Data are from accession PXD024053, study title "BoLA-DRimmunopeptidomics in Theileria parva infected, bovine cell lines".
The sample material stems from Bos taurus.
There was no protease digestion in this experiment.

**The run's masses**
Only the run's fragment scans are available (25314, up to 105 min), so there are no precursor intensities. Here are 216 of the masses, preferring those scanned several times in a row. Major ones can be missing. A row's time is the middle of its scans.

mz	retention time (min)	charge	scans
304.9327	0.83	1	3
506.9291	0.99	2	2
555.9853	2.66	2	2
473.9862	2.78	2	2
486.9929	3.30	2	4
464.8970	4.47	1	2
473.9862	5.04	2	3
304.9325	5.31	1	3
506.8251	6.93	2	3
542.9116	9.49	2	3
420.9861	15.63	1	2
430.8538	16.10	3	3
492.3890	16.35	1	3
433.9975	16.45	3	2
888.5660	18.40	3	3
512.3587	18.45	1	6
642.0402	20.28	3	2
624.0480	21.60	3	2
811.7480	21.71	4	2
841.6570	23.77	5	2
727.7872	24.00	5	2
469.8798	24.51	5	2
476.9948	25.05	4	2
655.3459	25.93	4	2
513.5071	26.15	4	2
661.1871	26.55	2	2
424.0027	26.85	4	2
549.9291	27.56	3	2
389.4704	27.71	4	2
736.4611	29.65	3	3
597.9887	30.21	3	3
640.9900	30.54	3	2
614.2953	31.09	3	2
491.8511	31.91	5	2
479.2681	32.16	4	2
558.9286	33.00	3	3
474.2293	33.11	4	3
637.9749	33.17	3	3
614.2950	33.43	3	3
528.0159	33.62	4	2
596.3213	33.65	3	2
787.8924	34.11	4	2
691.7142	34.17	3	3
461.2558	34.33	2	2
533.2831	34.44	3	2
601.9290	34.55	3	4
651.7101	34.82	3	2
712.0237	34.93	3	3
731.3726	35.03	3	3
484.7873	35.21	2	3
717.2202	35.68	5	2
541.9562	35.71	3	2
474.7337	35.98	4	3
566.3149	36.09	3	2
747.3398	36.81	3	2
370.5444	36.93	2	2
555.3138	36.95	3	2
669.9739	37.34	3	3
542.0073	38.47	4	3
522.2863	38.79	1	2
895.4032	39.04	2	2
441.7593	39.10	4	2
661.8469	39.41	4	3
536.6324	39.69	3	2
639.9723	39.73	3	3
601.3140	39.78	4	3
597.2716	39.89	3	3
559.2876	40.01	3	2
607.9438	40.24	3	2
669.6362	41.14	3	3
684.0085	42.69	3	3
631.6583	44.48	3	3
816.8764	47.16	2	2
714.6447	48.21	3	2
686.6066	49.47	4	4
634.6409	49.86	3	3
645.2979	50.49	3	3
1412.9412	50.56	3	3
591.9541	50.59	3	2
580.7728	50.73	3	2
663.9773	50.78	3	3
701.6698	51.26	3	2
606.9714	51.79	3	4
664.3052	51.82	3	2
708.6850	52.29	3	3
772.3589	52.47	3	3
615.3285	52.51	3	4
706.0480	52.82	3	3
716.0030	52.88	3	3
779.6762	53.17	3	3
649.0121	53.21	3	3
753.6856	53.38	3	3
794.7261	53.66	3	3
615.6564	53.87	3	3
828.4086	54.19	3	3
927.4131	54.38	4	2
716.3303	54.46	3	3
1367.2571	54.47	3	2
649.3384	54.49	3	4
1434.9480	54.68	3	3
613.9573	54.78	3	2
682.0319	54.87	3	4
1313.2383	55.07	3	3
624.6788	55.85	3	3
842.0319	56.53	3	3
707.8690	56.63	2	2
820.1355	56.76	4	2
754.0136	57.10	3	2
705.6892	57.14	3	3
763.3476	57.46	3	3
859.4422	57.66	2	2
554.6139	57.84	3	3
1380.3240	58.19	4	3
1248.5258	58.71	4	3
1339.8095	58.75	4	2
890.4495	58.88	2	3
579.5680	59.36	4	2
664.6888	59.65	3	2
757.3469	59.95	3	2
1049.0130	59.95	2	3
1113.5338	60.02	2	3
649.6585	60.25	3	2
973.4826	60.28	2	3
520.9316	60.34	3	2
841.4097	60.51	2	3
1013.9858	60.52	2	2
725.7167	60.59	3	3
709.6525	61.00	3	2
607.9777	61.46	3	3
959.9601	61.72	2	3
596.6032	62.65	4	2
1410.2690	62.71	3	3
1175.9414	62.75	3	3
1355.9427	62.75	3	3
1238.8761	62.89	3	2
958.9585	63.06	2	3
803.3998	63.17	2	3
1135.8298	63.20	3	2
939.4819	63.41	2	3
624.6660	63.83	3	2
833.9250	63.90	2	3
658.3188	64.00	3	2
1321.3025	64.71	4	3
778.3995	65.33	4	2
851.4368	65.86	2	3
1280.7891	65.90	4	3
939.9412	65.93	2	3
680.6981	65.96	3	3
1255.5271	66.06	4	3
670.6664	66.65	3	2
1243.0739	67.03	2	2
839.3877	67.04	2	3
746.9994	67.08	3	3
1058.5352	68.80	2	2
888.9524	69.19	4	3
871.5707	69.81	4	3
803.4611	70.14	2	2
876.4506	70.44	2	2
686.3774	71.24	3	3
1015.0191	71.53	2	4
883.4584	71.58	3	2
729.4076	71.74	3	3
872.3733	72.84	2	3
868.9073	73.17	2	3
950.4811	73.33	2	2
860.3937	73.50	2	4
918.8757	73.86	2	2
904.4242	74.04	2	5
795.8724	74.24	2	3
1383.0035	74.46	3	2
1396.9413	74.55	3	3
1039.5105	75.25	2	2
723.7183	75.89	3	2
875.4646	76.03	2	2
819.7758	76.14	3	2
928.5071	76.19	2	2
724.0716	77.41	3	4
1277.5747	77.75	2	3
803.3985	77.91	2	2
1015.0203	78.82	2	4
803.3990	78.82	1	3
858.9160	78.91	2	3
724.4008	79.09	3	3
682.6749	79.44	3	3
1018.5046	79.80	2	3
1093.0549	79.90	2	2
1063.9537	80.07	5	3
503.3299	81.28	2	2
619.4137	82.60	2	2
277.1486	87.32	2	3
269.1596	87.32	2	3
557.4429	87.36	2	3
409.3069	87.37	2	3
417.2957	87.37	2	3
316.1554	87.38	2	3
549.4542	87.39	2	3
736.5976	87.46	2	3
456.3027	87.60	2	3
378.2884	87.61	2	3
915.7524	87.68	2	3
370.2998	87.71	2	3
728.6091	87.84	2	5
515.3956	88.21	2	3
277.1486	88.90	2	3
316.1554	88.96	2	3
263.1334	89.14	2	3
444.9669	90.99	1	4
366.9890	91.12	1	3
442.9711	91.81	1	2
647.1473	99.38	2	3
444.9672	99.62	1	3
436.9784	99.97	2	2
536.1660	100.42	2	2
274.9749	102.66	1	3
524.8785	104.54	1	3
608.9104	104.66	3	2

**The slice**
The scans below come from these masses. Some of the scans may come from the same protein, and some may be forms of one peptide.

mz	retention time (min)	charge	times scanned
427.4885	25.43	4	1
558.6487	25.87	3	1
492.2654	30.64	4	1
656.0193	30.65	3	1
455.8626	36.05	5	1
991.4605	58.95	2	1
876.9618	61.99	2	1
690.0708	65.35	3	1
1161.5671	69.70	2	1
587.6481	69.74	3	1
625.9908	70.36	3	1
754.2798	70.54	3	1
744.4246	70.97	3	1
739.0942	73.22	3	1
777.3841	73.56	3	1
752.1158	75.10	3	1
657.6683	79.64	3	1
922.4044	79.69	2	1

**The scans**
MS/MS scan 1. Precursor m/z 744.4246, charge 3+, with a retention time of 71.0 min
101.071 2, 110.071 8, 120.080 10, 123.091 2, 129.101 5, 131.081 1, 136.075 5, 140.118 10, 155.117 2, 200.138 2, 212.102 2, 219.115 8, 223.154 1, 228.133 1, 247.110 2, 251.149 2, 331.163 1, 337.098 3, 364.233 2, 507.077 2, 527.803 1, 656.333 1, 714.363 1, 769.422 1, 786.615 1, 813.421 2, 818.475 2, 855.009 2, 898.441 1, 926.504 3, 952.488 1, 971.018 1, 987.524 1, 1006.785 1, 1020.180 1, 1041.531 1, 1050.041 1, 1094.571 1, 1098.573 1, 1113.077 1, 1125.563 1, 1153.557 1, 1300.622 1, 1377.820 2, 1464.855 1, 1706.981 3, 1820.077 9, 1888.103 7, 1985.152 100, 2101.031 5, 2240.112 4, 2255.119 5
Possible identities:
1) M[Oxidation]VPPVQVSPLIKLGRYSALF - 90%
From: ATP synthase F(0) complex subunit e, mitochondrial (ATP5ME, Q00361)
Peaks accounted for: 101.071 (immonium Q) | 120.080 (immonium F) | 136.075 (immonium Y) | 200.138 (internal VQ-CO) | 219.115 (a2) | 228.133 (internal VQ) | 247.110 (b2) | 527.803 (y9++) | 813.421 (y7) | 926.504 (y8) | 1377.820 (y12) | 1464.855 (y13) | 1888.103 (y17) | 1985.152 (y18)

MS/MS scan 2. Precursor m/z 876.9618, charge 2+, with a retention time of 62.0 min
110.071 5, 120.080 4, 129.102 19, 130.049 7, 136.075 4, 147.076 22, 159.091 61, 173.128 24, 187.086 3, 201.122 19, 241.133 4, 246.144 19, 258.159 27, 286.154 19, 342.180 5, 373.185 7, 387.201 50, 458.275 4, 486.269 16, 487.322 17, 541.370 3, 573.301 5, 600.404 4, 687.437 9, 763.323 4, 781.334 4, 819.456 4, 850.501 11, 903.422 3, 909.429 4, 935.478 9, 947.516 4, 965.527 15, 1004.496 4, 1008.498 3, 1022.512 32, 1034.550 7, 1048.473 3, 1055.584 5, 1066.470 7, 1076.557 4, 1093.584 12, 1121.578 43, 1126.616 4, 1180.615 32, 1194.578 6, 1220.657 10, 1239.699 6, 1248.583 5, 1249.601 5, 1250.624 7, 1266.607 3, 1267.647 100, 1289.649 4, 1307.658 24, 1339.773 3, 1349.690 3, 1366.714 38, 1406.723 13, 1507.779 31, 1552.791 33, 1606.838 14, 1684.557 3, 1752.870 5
Possible identities:
1) TVWVSSQDYSLKIVQ - 99%
From: Lymphocyte antigen 9 (LY9, A0A3Q1MKN9)
Peaks accounted for: 130.049 (y1-NH3) | 136.075 (immonium Y) | 147.076 (y1) | 159.091 (immonium W) | 173.128 (a2) | 201.122 (b2) | 246.144 (y2) | 258.159 (internal VW-CO) | 286.154 (internal VW) | 373.185 (internal WVS) | 387.201 (b3) | 458.275 (a4) | 486.269 (b4) | 487.322 (y4) | 573.301 (b5) | 600.404 (y5) | 687.437 (y6) | 850.501 (y7) | 903.422 (b8) | 947.516 (y8-H2O) | 965.527 (y8) | 1048.473 (b9-H2O) | 1066.470 (b9) | 1076.557 (y9-NH3) | 1093.584 (y9) | 1180.615 (y10) | 1248.583 (b11-H2O) | 1250.624 (y11-NH3) | 1267.647 (y11) | 1349.690 (y12-NH3) | 1366.714 (y12) | 1507.779 (b13) | 1552.791 (y13) | 1606.838 (b14)

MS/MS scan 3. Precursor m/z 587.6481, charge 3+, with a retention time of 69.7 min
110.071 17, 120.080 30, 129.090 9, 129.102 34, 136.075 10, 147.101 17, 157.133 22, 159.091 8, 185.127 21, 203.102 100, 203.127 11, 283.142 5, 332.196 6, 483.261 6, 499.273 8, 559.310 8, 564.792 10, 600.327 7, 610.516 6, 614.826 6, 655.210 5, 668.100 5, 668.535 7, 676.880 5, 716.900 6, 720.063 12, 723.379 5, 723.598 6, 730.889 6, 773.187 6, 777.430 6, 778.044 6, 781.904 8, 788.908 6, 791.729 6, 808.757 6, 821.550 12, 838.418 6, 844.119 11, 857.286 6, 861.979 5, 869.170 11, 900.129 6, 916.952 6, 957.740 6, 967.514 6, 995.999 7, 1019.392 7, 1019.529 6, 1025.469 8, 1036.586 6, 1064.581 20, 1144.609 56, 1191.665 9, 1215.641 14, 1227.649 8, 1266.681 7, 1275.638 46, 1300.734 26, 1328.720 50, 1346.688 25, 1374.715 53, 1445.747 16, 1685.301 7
Possible identities:
1) LAFYWILRAGHMVPS - 99%
From: Carboxypeptidase (SCPEP1, Q2NKZ9)
Peaks accounted for: 110.071 (immonium H) | 120.080 (immonium F) | 136.075 (immonium Y) | 157.133 (a2) | 159.091 (immonium W) | 185.127 (b2) | 203.102 (y2) | 332.196 (b3) | 559.310 (b9-NH3++) | 788.908 (y13++) | 967.514 (y9) | 1191.665 (b10) | 1266.681 (y11) | 1300.734 (a11) | 1328.720 (b11)

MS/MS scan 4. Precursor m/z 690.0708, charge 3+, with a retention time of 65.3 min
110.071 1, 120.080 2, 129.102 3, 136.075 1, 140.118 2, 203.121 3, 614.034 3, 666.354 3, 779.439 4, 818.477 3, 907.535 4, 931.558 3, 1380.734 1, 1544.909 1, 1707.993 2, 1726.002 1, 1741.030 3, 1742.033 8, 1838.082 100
Possible identities:
1) MVPPVQVSPLIKLGRYSAL - 90%
From: ATP synthase F(0) complex subunit e, mitochondrial (ATP5ME, Q00361)
Peaks accounted for: 136.075 (immonium Y) | 203.121 (a2) | 666.354 (y6) | 779.439 (y7) | 907.535 (y8) | 1544.909 (y14) | 1741.030 (y16) | 1838.082 (y17)

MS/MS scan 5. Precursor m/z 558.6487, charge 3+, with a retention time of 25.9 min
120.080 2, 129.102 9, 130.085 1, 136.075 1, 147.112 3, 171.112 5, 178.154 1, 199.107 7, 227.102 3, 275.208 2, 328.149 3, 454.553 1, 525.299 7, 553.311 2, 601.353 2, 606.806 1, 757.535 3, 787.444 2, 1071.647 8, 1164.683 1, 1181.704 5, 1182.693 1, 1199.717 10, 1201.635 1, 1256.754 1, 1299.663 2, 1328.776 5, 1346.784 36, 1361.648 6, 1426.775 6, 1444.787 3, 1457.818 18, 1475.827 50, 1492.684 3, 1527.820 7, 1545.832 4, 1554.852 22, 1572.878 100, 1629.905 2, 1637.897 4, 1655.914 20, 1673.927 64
Possible identities:
1) TPEFQANEVRKVKK - 99%
From: Inosine-5'-monophosphate dehydrogenase 2 (IMPDH2, Q3SWY3) (or a close relative)
Peaks accounted for: 120.080 (immonium F) | 129.102 (y1-H2O) | 130.085 (y1-NH3) | 147.112 (y1) | 171.112 (a2) | 199.107 (b2) | 227.102 (internal PE) | 275.208 (y2) | 328.149 (b3) | 757.535 (y6) | 1181.704 (y10-H2O) | 1182.693 (y10-NH3) | 1199.717 (y10) | 1328.776 (y11-H2O) | 1346.784 (y11) | 1457.818 (y12-H2O) | 1475.827 (y12) | 1527.820 (b13) | 1572.878 (y13) | 1673.927 (precursor)

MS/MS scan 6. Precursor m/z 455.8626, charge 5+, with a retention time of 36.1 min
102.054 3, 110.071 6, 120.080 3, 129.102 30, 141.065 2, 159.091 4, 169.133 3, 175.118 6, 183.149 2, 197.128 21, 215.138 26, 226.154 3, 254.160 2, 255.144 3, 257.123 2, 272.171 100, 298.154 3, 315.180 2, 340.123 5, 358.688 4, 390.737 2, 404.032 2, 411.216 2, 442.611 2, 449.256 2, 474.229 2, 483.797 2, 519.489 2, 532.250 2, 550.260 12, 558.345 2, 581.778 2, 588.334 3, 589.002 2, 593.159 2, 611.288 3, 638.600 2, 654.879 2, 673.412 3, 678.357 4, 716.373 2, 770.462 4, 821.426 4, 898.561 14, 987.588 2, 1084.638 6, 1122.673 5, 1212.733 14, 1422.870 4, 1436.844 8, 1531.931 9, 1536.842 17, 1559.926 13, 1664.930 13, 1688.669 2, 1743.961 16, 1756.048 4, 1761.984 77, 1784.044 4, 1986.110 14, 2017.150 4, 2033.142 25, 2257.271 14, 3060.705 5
Possible identities:
1) ELPKFRQLKWKPLHSDPR - 90%
From: Carboxypeptidase (SCPEP1, Q2NKZ9)
Peaks accounted for: 102.054 (a1) | 110.071 (immonium H) | 120.080 (immonium F) | 159.091 (immonium W) | 175.118 (y1) | 215.138 (a2) | 254.160 (y2-H2O) | 255.144 (y2-NH3) | 272.171 (y2) | 340.123 (internal HSD) | 411.216 (y7++) | 474.229 (y4) | 550.260 (internal PLHSD) | 611.288 (y5) | 654.879 (b10-H2O++) | 770.462 (internal PKFRQL) | 821.426 (y7) | 1122.673 (b9-H2O) | 1436.844 (b11-H2O) | 1784.044 (b14-H2O) | 1986.110 (b16-H2O) | 2033.142 (y16)

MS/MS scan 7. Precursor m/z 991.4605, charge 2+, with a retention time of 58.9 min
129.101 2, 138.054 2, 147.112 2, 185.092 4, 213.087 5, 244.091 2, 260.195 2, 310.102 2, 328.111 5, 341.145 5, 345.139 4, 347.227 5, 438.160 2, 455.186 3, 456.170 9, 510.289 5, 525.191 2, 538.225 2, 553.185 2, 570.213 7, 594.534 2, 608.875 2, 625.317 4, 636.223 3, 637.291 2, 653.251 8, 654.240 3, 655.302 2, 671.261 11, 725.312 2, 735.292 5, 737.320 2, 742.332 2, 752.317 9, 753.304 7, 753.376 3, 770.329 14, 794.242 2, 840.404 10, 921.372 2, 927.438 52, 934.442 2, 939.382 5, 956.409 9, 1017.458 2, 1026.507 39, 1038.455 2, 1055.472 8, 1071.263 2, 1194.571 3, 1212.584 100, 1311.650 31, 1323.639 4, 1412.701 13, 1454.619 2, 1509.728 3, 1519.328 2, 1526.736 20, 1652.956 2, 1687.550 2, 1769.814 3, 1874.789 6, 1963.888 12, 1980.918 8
Possible identities:
1) DPDQNTVWVSSQDYSLK - 99%
From: Lymphocyte antigen 9 (LY9, A0A3Q1MKN9)
Peaks accounted for: 129.101 (y1-H2O) | 147.112 (y1) | 185.092 (a2) | 213.087 (b2) | 244.091 (internal DQ) | 260.195 (y2) | 310.102 (b3-H2O) | 328.111 (b3) | 341.145 (internal PDQ) | 347.227 (y3) | 438.160 (b4-H2O) | 455.186 (internal PDQN) | 456.170 (b4) | 510.289 (y4) | 553.185 (b5-NH3) | 570.213 (b5) | 625.317 (y5) | 653.251 (b6-H2O) | 654.240 (b6-NH3) | 655.302 (internal PDQNTV) | 671.261 (b6) | 742.332 (a7) | 752.317 (b7-H2O) | 753.304 (b7-NH3) | 753.376 (y6) | 770.329 (b7) | 840.404 (y7) | 927.438 (y8) | 939.382 (b8-NH3) | 956.409 (b8) | 1026.507 (y9) | 1038.455 (b9-NH3) | 1055.472 (b9) | 1194.571 (y10-H2O) | 1212.584 (y10) | 1311.650 (y11) | 1412.701 (y12) | 1454.619 (b13-H2O) | 1509.728 (y13-NH3) | 1526.736 (y13) | 1769.814 (y15)

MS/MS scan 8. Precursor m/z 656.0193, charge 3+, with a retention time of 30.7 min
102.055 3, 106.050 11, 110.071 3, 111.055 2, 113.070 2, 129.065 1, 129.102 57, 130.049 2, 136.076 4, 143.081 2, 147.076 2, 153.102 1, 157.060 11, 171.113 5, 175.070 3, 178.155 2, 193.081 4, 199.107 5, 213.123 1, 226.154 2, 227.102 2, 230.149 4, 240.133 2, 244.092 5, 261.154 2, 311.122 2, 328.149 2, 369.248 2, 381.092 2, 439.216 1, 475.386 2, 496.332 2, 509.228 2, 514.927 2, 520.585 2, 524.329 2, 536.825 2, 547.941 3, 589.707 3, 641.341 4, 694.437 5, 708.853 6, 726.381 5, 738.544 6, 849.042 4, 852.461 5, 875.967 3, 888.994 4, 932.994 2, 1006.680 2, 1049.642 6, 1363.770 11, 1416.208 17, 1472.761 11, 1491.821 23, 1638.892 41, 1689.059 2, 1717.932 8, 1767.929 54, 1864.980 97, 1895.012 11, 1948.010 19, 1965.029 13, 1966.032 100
Compared with scan 5, this peptide measures about 292.11 Da heavier. Shared peaks include that scan's b2 and b3. Moved by the same mass: scan 5's y1 to 439.216 (y3 here), y6 to 1049.642 (y8 here), y10 to 1491.821 (y12 here), y11 to 1638.892 (y13 here), y12 to 1767.929 (y14 here).
Possible identities:
1) TPEFQANEVRKVKKYE - 99%
From: Inosine-5'-monophosphate dehydrogenase 2 (IMPDH2, Q3SWY3)
Peaks accounted for: 102.055 (immonium E) | 130.049 (y1-H2O) | 136.076 (immonium Y) | 171.113 (a2) | 199.107 (b2) | 227.102 (internal PE) | 244.092 (internal NE) | 311.122 (y2) | 328.149 (b3) | 439.216 (y3) | 932.994 (y15++) | 1049.642 (y8) | 1363.770 (y11) | 1491.821 (y12) | 1638.892 (y13) | 1767.929 (y14) | 1864.980 (y15) | 1966.032 (precursor)

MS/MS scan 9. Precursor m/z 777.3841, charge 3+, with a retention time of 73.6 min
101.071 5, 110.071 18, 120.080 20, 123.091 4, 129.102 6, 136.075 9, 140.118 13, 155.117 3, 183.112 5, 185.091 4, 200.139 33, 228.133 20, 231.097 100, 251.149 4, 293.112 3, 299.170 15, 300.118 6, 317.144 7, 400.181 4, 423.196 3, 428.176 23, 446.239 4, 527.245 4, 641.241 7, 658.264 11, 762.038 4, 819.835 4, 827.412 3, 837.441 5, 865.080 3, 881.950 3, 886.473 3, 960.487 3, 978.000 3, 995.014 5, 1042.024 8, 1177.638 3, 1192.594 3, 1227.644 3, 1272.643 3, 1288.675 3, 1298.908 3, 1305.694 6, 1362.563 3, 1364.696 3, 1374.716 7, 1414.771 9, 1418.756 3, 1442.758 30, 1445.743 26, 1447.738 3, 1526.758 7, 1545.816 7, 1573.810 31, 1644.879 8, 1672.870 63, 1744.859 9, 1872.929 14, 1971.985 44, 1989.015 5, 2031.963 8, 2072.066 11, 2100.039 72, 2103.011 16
Possible identities:
1) NLAFYWILRAGHMVPSDQPD - 99%
From: Carboxypeptidase (SCPEP1, Q2NKZ9)
Peaks accounted for: 101.071 (immonium Q) | 110.071 (immonium H) | 120.080 (immonium F) | 136.075 (immonium Y) | 185.091 (internal PS) | 200.139 (a2) | 228.133 (b2) | 231.097 (y2) | 299.170 (b3) | 300.118 (internal PSD) | 428.176 (internal PSDQ) | 446.239 (b4) | 641.241 (y6-NH3) | 658.264 (y6) | 1177.638 (b9) | 1288.675 (b11-NH3) | 1305.694 (b11) | 1414.771 (a12) | 1442.758 (b12) | 1545.816 (a13) | 1573.810 (b13) | 1644.879 (a14) | 1672.870 (b14) | 1971.985 (b17) | 2031.963 (y17) | 2100.039 (b18) | 2103.011 (y18)

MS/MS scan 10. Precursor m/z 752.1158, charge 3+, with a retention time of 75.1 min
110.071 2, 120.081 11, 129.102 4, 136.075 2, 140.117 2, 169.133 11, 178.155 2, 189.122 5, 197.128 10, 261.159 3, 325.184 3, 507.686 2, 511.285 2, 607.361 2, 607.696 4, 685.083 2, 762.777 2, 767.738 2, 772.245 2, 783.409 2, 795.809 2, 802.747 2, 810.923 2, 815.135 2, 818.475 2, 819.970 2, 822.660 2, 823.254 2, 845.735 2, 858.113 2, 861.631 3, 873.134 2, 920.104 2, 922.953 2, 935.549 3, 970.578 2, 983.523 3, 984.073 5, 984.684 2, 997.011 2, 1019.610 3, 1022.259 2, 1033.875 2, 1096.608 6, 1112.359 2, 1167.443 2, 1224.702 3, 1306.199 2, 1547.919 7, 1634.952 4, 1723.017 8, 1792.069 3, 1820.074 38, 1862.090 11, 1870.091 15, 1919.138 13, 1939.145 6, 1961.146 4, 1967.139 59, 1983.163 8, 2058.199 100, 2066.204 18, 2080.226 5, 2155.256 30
Possible identities:
1) VPPVQVSPLIKLGRYSALFLG - 99%
From: ATP synthase F(0) complex subunit e, mitochondrial (ATP5ME, Q00361)
Peaks accounted for: 120.081 (immonium F) | 136.075 (immonium Y) | 169.133 (a2) | 189.122 (y2) | 197.128 (b2) | 261.159 (internal LF) | 325.184 (internal PVQ) | 511.285 (internal PVQVS) | 983.523 (y9) | 1096.608 (y10) | 1224.702 (y11) | 1547.919 (y14) | 1634.952 (y15) | 1862.090 (y17) | 1919.138 (b18) | 1961.146 (y18) | 2058.199 (y19) | 2066.204 (b19) | 2155.256 (y20)

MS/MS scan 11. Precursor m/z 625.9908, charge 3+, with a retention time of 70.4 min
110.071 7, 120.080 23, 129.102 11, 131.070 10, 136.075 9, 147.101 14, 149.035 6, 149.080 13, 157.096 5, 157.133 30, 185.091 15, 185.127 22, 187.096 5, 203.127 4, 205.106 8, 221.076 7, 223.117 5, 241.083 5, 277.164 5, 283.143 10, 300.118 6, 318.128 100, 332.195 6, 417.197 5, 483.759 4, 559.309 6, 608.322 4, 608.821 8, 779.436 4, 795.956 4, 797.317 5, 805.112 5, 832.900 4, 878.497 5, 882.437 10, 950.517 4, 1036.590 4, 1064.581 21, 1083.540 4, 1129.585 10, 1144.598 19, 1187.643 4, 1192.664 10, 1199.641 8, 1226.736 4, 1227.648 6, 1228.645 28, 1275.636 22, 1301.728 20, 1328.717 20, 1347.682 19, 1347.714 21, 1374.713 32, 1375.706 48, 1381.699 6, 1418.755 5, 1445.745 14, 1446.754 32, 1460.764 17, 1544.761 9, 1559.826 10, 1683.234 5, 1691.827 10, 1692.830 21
Compared with scan 3, this peptide measures about 115.03 Da heavier. The peaks in common include that scan's b2, b3 and b11. Moved by the same mass: scan 3's y2 to 318.128 (y3 here), y11 to 1381.699 (y12 here).
Possible identities:
1) LAFYWILRAGHMVPSD - 90%
From: Carboxypeptidase (SCPEP1, Q2NKZ9)
Peaks accounted for: 110.071 (immonium H) | 120.080 (immonium F) | 136.075 (immonium Y) | 157.133 (a2) | 185.127 (b2) | 221.076 (y2) | 300.118 (y3-H2O) | 318.128 (y3) | 332.195 (b3) | 417.197 (y4) | 559.309 (b9-NH3++) | 1328.717 (b11) | 1381.699 (y12) | 1544.761 (y13) | 1691.827 (y14)

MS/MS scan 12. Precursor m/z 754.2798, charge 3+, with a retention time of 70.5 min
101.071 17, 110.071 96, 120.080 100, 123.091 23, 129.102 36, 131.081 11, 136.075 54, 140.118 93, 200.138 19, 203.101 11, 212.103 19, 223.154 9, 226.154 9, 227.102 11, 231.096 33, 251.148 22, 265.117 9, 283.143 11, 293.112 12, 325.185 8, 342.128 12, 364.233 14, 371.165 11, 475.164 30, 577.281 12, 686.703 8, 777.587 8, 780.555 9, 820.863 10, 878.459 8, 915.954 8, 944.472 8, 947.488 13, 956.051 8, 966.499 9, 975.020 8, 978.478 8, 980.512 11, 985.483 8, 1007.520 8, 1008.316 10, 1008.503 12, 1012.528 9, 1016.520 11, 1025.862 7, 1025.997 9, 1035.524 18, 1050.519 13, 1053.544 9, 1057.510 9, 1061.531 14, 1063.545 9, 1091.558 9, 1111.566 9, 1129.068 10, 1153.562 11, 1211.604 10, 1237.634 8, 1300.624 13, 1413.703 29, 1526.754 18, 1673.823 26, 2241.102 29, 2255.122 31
Possible identities: no confident match

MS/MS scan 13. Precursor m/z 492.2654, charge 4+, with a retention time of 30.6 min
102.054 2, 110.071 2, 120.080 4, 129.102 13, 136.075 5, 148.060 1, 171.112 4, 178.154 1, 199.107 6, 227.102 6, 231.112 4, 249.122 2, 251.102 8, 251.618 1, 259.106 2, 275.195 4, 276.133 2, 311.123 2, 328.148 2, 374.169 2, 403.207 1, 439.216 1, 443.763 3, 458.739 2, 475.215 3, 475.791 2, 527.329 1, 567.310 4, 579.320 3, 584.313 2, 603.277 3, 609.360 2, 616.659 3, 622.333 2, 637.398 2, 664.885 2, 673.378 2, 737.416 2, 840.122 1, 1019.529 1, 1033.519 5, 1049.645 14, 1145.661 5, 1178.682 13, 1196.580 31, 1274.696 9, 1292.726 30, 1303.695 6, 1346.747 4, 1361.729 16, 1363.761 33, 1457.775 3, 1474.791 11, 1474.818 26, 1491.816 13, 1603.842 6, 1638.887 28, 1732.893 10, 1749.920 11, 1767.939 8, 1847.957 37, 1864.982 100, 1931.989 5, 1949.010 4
The same neutral mass as scan 8, in a different charge state and at about the same time. Recurring here: that scan's y2, y3, y8, y11, y12, y13, y14 and y15.
Possible identities:
1) TPEFQANEVRKVKKYE - 99%
From: Inosine-5'-monophosphate dehydrogenase 2 (IMPDH2, Q3SWY3)
Peaks accounted for: 102.054 (immonium E) | 120.080 (immonium F) | 136.075 (immonium Y) | 148.060 (y1) | 171.112 (a2) | 199.107 (b2) | 227.102 (internal PE) | 276.133 (internal FQ) | 311.123 (y2) | 328.148 (b3) | 374.169 (internal PEF) | 439.216 (y3) | 475.215 (b4) | 475.791 (y7++) | 567.310 (y4) | 603.277 (b5) | 622.333 (y15+++) | 673.378 (y11-H2O++) | 737.416 (y12-H2O++) | 1049.645 (y8) | 1178.682 (y9) | 1292.726 (y10) | 1346.747 (y11-NH3) | 1363.761 (y11) | 1474.791 (y12-NH3) | 1491.816 (y12) | 1638.887 (y13) | 1749.920 (y14-H2O) | 1767.939 (y14) | 1847.957 (y15-NH3) | 1864.982 (y15)

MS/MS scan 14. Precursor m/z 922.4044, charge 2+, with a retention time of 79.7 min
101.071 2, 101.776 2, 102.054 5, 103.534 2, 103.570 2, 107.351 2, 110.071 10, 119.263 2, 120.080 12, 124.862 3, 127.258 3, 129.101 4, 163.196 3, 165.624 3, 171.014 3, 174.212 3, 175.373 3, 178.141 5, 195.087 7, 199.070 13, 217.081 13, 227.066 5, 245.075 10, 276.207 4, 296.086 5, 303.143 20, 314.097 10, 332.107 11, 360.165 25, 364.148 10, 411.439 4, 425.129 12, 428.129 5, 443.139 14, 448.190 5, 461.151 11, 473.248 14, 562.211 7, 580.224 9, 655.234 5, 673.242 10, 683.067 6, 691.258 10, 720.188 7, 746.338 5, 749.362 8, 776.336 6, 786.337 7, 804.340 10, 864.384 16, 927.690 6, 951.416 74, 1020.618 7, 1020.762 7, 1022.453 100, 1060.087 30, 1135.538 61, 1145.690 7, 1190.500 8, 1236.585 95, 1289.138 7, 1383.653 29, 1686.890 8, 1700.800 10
Possible identities:
1) EDSEFTLASDFEIGHF - 99%
From: Nucleosome assembly protein 1-like 4 (NAP1L4, Q2TA40)
Peaks accounted for: 102.054 (a1) | 110.071 (immonium H) | 120.080 (immonium F) | 195.087 (internal GH) | 217.081 (a2) | 227.066 (b2-H2O) | 245.075 (b2) | 303.143 (y2) | 314.097 (b3-H2O) | 332.107 (b3) | 360.165 (y3) | 364.148 (internal SEF) | 443.139 (b4-H2O) | 461.151 (b4) | 473.248 (y4) | 691.258 (b6-H2O) | 749.362 (y6) | 804.340 (b7-H2O) | 864.384 (y7) | 951.416 (y8) | 1022.453 (y9) | 1135.538 (y10) | 1236.585 (y11) | 1383.653 (y12)

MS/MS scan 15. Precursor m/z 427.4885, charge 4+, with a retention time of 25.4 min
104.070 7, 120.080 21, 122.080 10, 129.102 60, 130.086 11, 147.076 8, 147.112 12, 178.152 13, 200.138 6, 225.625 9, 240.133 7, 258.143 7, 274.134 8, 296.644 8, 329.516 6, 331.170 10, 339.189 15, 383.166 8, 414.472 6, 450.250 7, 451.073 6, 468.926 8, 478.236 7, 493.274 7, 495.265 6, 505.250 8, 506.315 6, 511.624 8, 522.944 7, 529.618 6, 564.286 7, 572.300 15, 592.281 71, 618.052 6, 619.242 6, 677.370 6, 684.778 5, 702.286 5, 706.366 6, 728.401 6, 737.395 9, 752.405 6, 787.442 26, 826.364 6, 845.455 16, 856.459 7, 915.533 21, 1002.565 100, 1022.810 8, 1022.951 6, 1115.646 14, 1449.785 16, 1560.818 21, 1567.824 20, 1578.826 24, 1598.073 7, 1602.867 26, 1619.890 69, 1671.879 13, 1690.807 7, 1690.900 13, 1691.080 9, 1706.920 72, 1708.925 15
Possible identities:
1) SSRFNLSKNRELQK - 99%
From: PPP2R5D protein (PPP2R5D, Q08D98)
Peaks accounted for: 120.080 (immonium F) | 129.102 (y1-H2O) | 130.086 (y1-NH3) | 147.076 (a2) | 147.112 (y1) | 258.143 (y2-NH3) | 296.644 (b5++) | 331.170 (b3) | 478.236 (b4) | 493.274 (y8-NH3++) | 505.250 (internal SRFN) | 511.624 (y12+++) | 564.286 (a5) | 592.281 (b5) | 787.442 (y6) | 915.533 (y7) | 1002.565 (y8) | 1115.646 (y9) | 1560.818 (b13) | 1602.867 (y13-NH3) | 1619.890 (y13) | 1706.920 (precursor)

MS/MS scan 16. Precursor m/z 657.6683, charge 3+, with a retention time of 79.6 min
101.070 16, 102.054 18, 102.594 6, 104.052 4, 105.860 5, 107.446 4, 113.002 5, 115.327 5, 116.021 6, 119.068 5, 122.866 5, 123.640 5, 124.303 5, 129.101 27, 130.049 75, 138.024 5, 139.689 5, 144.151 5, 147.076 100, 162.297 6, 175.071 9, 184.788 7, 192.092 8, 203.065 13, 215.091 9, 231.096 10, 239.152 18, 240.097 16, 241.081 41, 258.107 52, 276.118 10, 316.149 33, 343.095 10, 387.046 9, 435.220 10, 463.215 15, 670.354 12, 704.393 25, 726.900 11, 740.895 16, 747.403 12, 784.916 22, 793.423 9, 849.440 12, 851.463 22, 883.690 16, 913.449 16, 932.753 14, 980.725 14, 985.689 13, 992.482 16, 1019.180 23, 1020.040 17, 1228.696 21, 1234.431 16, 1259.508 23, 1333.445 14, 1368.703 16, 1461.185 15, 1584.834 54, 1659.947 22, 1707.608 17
Possible identities:
1) SDLFKLFKDLGCLSQEQ - 99%
From: C-C chemokine receptor type 7 (CCR7, Q5MD62)
Peaks accounted for: 101.070 (immonium Q) | 102.054 (immonium E) | 130.049 (y1-NH3) | 147.076 (y1) | 175.071 (a2) | 203.065 (b2) | 258.107 (y2-H2O) | 276.118 (y2) | 316.149 (b3) | 435.220 (a4) | 463.215 (b4) | 704.393 (b6) | 740.895 (b13++) | 851.463 (b7)

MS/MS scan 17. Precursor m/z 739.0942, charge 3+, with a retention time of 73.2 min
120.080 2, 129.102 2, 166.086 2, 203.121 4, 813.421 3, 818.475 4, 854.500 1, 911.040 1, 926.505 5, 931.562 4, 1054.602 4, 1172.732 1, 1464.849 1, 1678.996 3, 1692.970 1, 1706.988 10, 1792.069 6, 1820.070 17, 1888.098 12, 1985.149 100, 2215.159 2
Compared with scan 1, this peptide measures about 15.99 Da lighter. Shared peaks include scan 1's y7, y8, y13, y17 and y18.
Possible identities:
1) MVPPVQVSPLIKLGRYSALF - 90%
From: ATP synthase F(0) complex subunit e, mitochondrial (ATP5ME, Q00361)
Peaks accounted for: 120.080 (immonium F) | 166.086 (y1) | 203.121 (a2) | 813.421 (y7) | 926.505 (y8) | 1054.602 (y9) | 1464.849 (y13) | 1888.098 (y17) | 1985.149 (y18)

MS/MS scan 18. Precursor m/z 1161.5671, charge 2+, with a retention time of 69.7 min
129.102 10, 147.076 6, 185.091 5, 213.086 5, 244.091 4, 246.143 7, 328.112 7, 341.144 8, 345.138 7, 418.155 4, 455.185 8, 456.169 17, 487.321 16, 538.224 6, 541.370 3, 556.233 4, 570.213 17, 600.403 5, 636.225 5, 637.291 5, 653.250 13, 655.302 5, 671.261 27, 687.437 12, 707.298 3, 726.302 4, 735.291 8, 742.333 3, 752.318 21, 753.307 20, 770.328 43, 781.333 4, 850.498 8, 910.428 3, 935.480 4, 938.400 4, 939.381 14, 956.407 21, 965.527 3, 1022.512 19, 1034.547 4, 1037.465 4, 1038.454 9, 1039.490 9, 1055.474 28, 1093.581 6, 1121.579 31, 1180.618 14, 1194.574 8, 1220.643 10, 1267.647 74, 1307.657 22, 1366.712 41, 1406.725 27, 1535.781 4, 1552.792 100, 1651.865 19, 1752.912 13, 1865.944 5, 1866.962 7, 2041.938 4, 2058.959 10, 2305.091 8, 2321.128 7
Against scan 7, the neutral mass is about 340.21 Da heavier. Shared peaks include scan 7's b2, b3, b4, b5, b6, b7, b8 and b9. Shifted by that mass: scan 7's y1 to 487.321 (y4 here), y2 to 600.403 (y5 here), y3 to 687.437 (y6 here), y4 to 850.498 (y7 here), y5 to 965.527 (y8 here).
Possible identities:
1) DPDQNTVWVSSQDYSLKIVQ - 99%
From: Lymphocyte antigen 9 (LY9, A0A3Q1MKN9)
Peaks accounted for: 147.076 (y1) | 185.091 (a2) | 213.086 (b2) | 244.091 (internal DQ) | 246.143 (y2) | 328.112 (b3) | 341.144 (internal PDQ) | 418.155 (internal SSQD) | 455.185 (internal PDQN) | 456.169 (b4) | 487.321 (y4) | 556.233 (internal PDQNT) | 570.213 (b5) | 600.403 (y5) | 653.250 (b6-H2O) | 655.302 (internal PDQNTV) | 671.261 (b6) | 687.437 (y6) | 742.333 (a7) | 752.318 (b7-H2O) | 753.307 (b7-NH3) | 770.328 (b7) | 850.498 (y7) | 938.400 (b8-H2O) | 939.381 (b8-NH3) | 956.407 (b8) | 965.527 (y8) | 1037.465 (b9-H2O) | 1038.454 (b9-NH3) | 1055.474 (b9) | 1093.581 (y9) | 1180.618 (y10) | 1267.647 (y11) | 1366.712 (y12) | 1535.781 (y13-NH3) | 1552.792 (y13) | 1651.865 (y14) | 1752.912 (y15) | 1866.962 (y16) | 2058.959 (b18-H2O)

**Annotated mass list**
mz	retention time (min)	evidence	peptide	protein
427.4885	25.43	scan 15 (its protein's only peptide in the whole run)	SSRFNLSKNRELQK	PPP2R5D (rests on one peptide)
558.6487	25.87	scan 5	TPEFQANEVRKVKK	IMPDH2 (or a close relative)
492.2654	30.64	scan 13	TPEFQANEVRKVKKYE	IMPDH2
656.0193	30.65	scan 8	TPEFQANEVRKVKKYE	IMPDH2
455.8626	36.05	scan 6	ELPKFRQLKWKPLHSDPR	SCPEP1
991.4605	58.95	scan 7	DPDQNTVWVSSQDYSLK	LY9
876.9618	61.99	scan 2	TVWVSSQDYSLKIVQ	LY9
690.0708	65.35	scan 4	MVPPVQVSPLIKLGRYSAL	ATP5ME
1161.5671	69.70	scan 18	DPDQNTVWVSSQDYSLKIVQ	LY9
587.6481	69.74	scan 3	LAFYWILRAGHMVPS	SCPEP1
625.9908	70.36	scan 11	LAFYWILRAGHMVPSD	SCPEP1
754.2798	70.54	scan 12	no label	-
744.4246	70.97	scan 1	M[Oxidation]VPPVQVSPLIKLGRYSALF	ATP5ME
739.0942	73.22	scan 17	MVPPVQVSPLIKLGRYSALF	ATP5ME
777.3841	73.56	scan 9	NLAFYWILRAGHMVPSDQPD	SCPEP1
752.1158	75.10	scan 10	VPPVQVSPLIKLGRYSALFLG	ATP5ME
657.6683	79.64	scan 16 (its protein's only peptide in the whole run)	SDLFKLFKDLGCLSQEQ	CCR7 (rests on one peptide)
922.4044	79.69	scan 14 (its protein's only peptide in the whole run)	EDSEFTLASDFEIGHF	NAP1L4 (rests on one peptide)

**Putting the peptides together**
- Scans 1, 4, 10 and 17: 3 peptides of ATP synthase F(0) complex subunit e, mitochondrial (ATP5ME, Q00361). These scans cover residues 1-22 of its 71 residues.
- Scans 2, 7 and 18: 3 peptides of Lymphocyte antigen 9 (LY9, A0A3Q1MKN9). These scans cover residues 305-324 of its 638 residues.
- Scans 3, 6, 9 and 11: 4 peptides of Carboxypeptidase (SCPEP1, Q2NKZ9). These scans cover residues 386-403 and 416-435 of its 448 residues.
- Scans 5, 8 and 13: 2 peptides of Inosine-5'-monophosphate dehydrogenase 2 (IMPDH2, Q3SWY3). These scans cover residues 96-111 of its 514 residues. 1 of the peptides could also come from a close relative.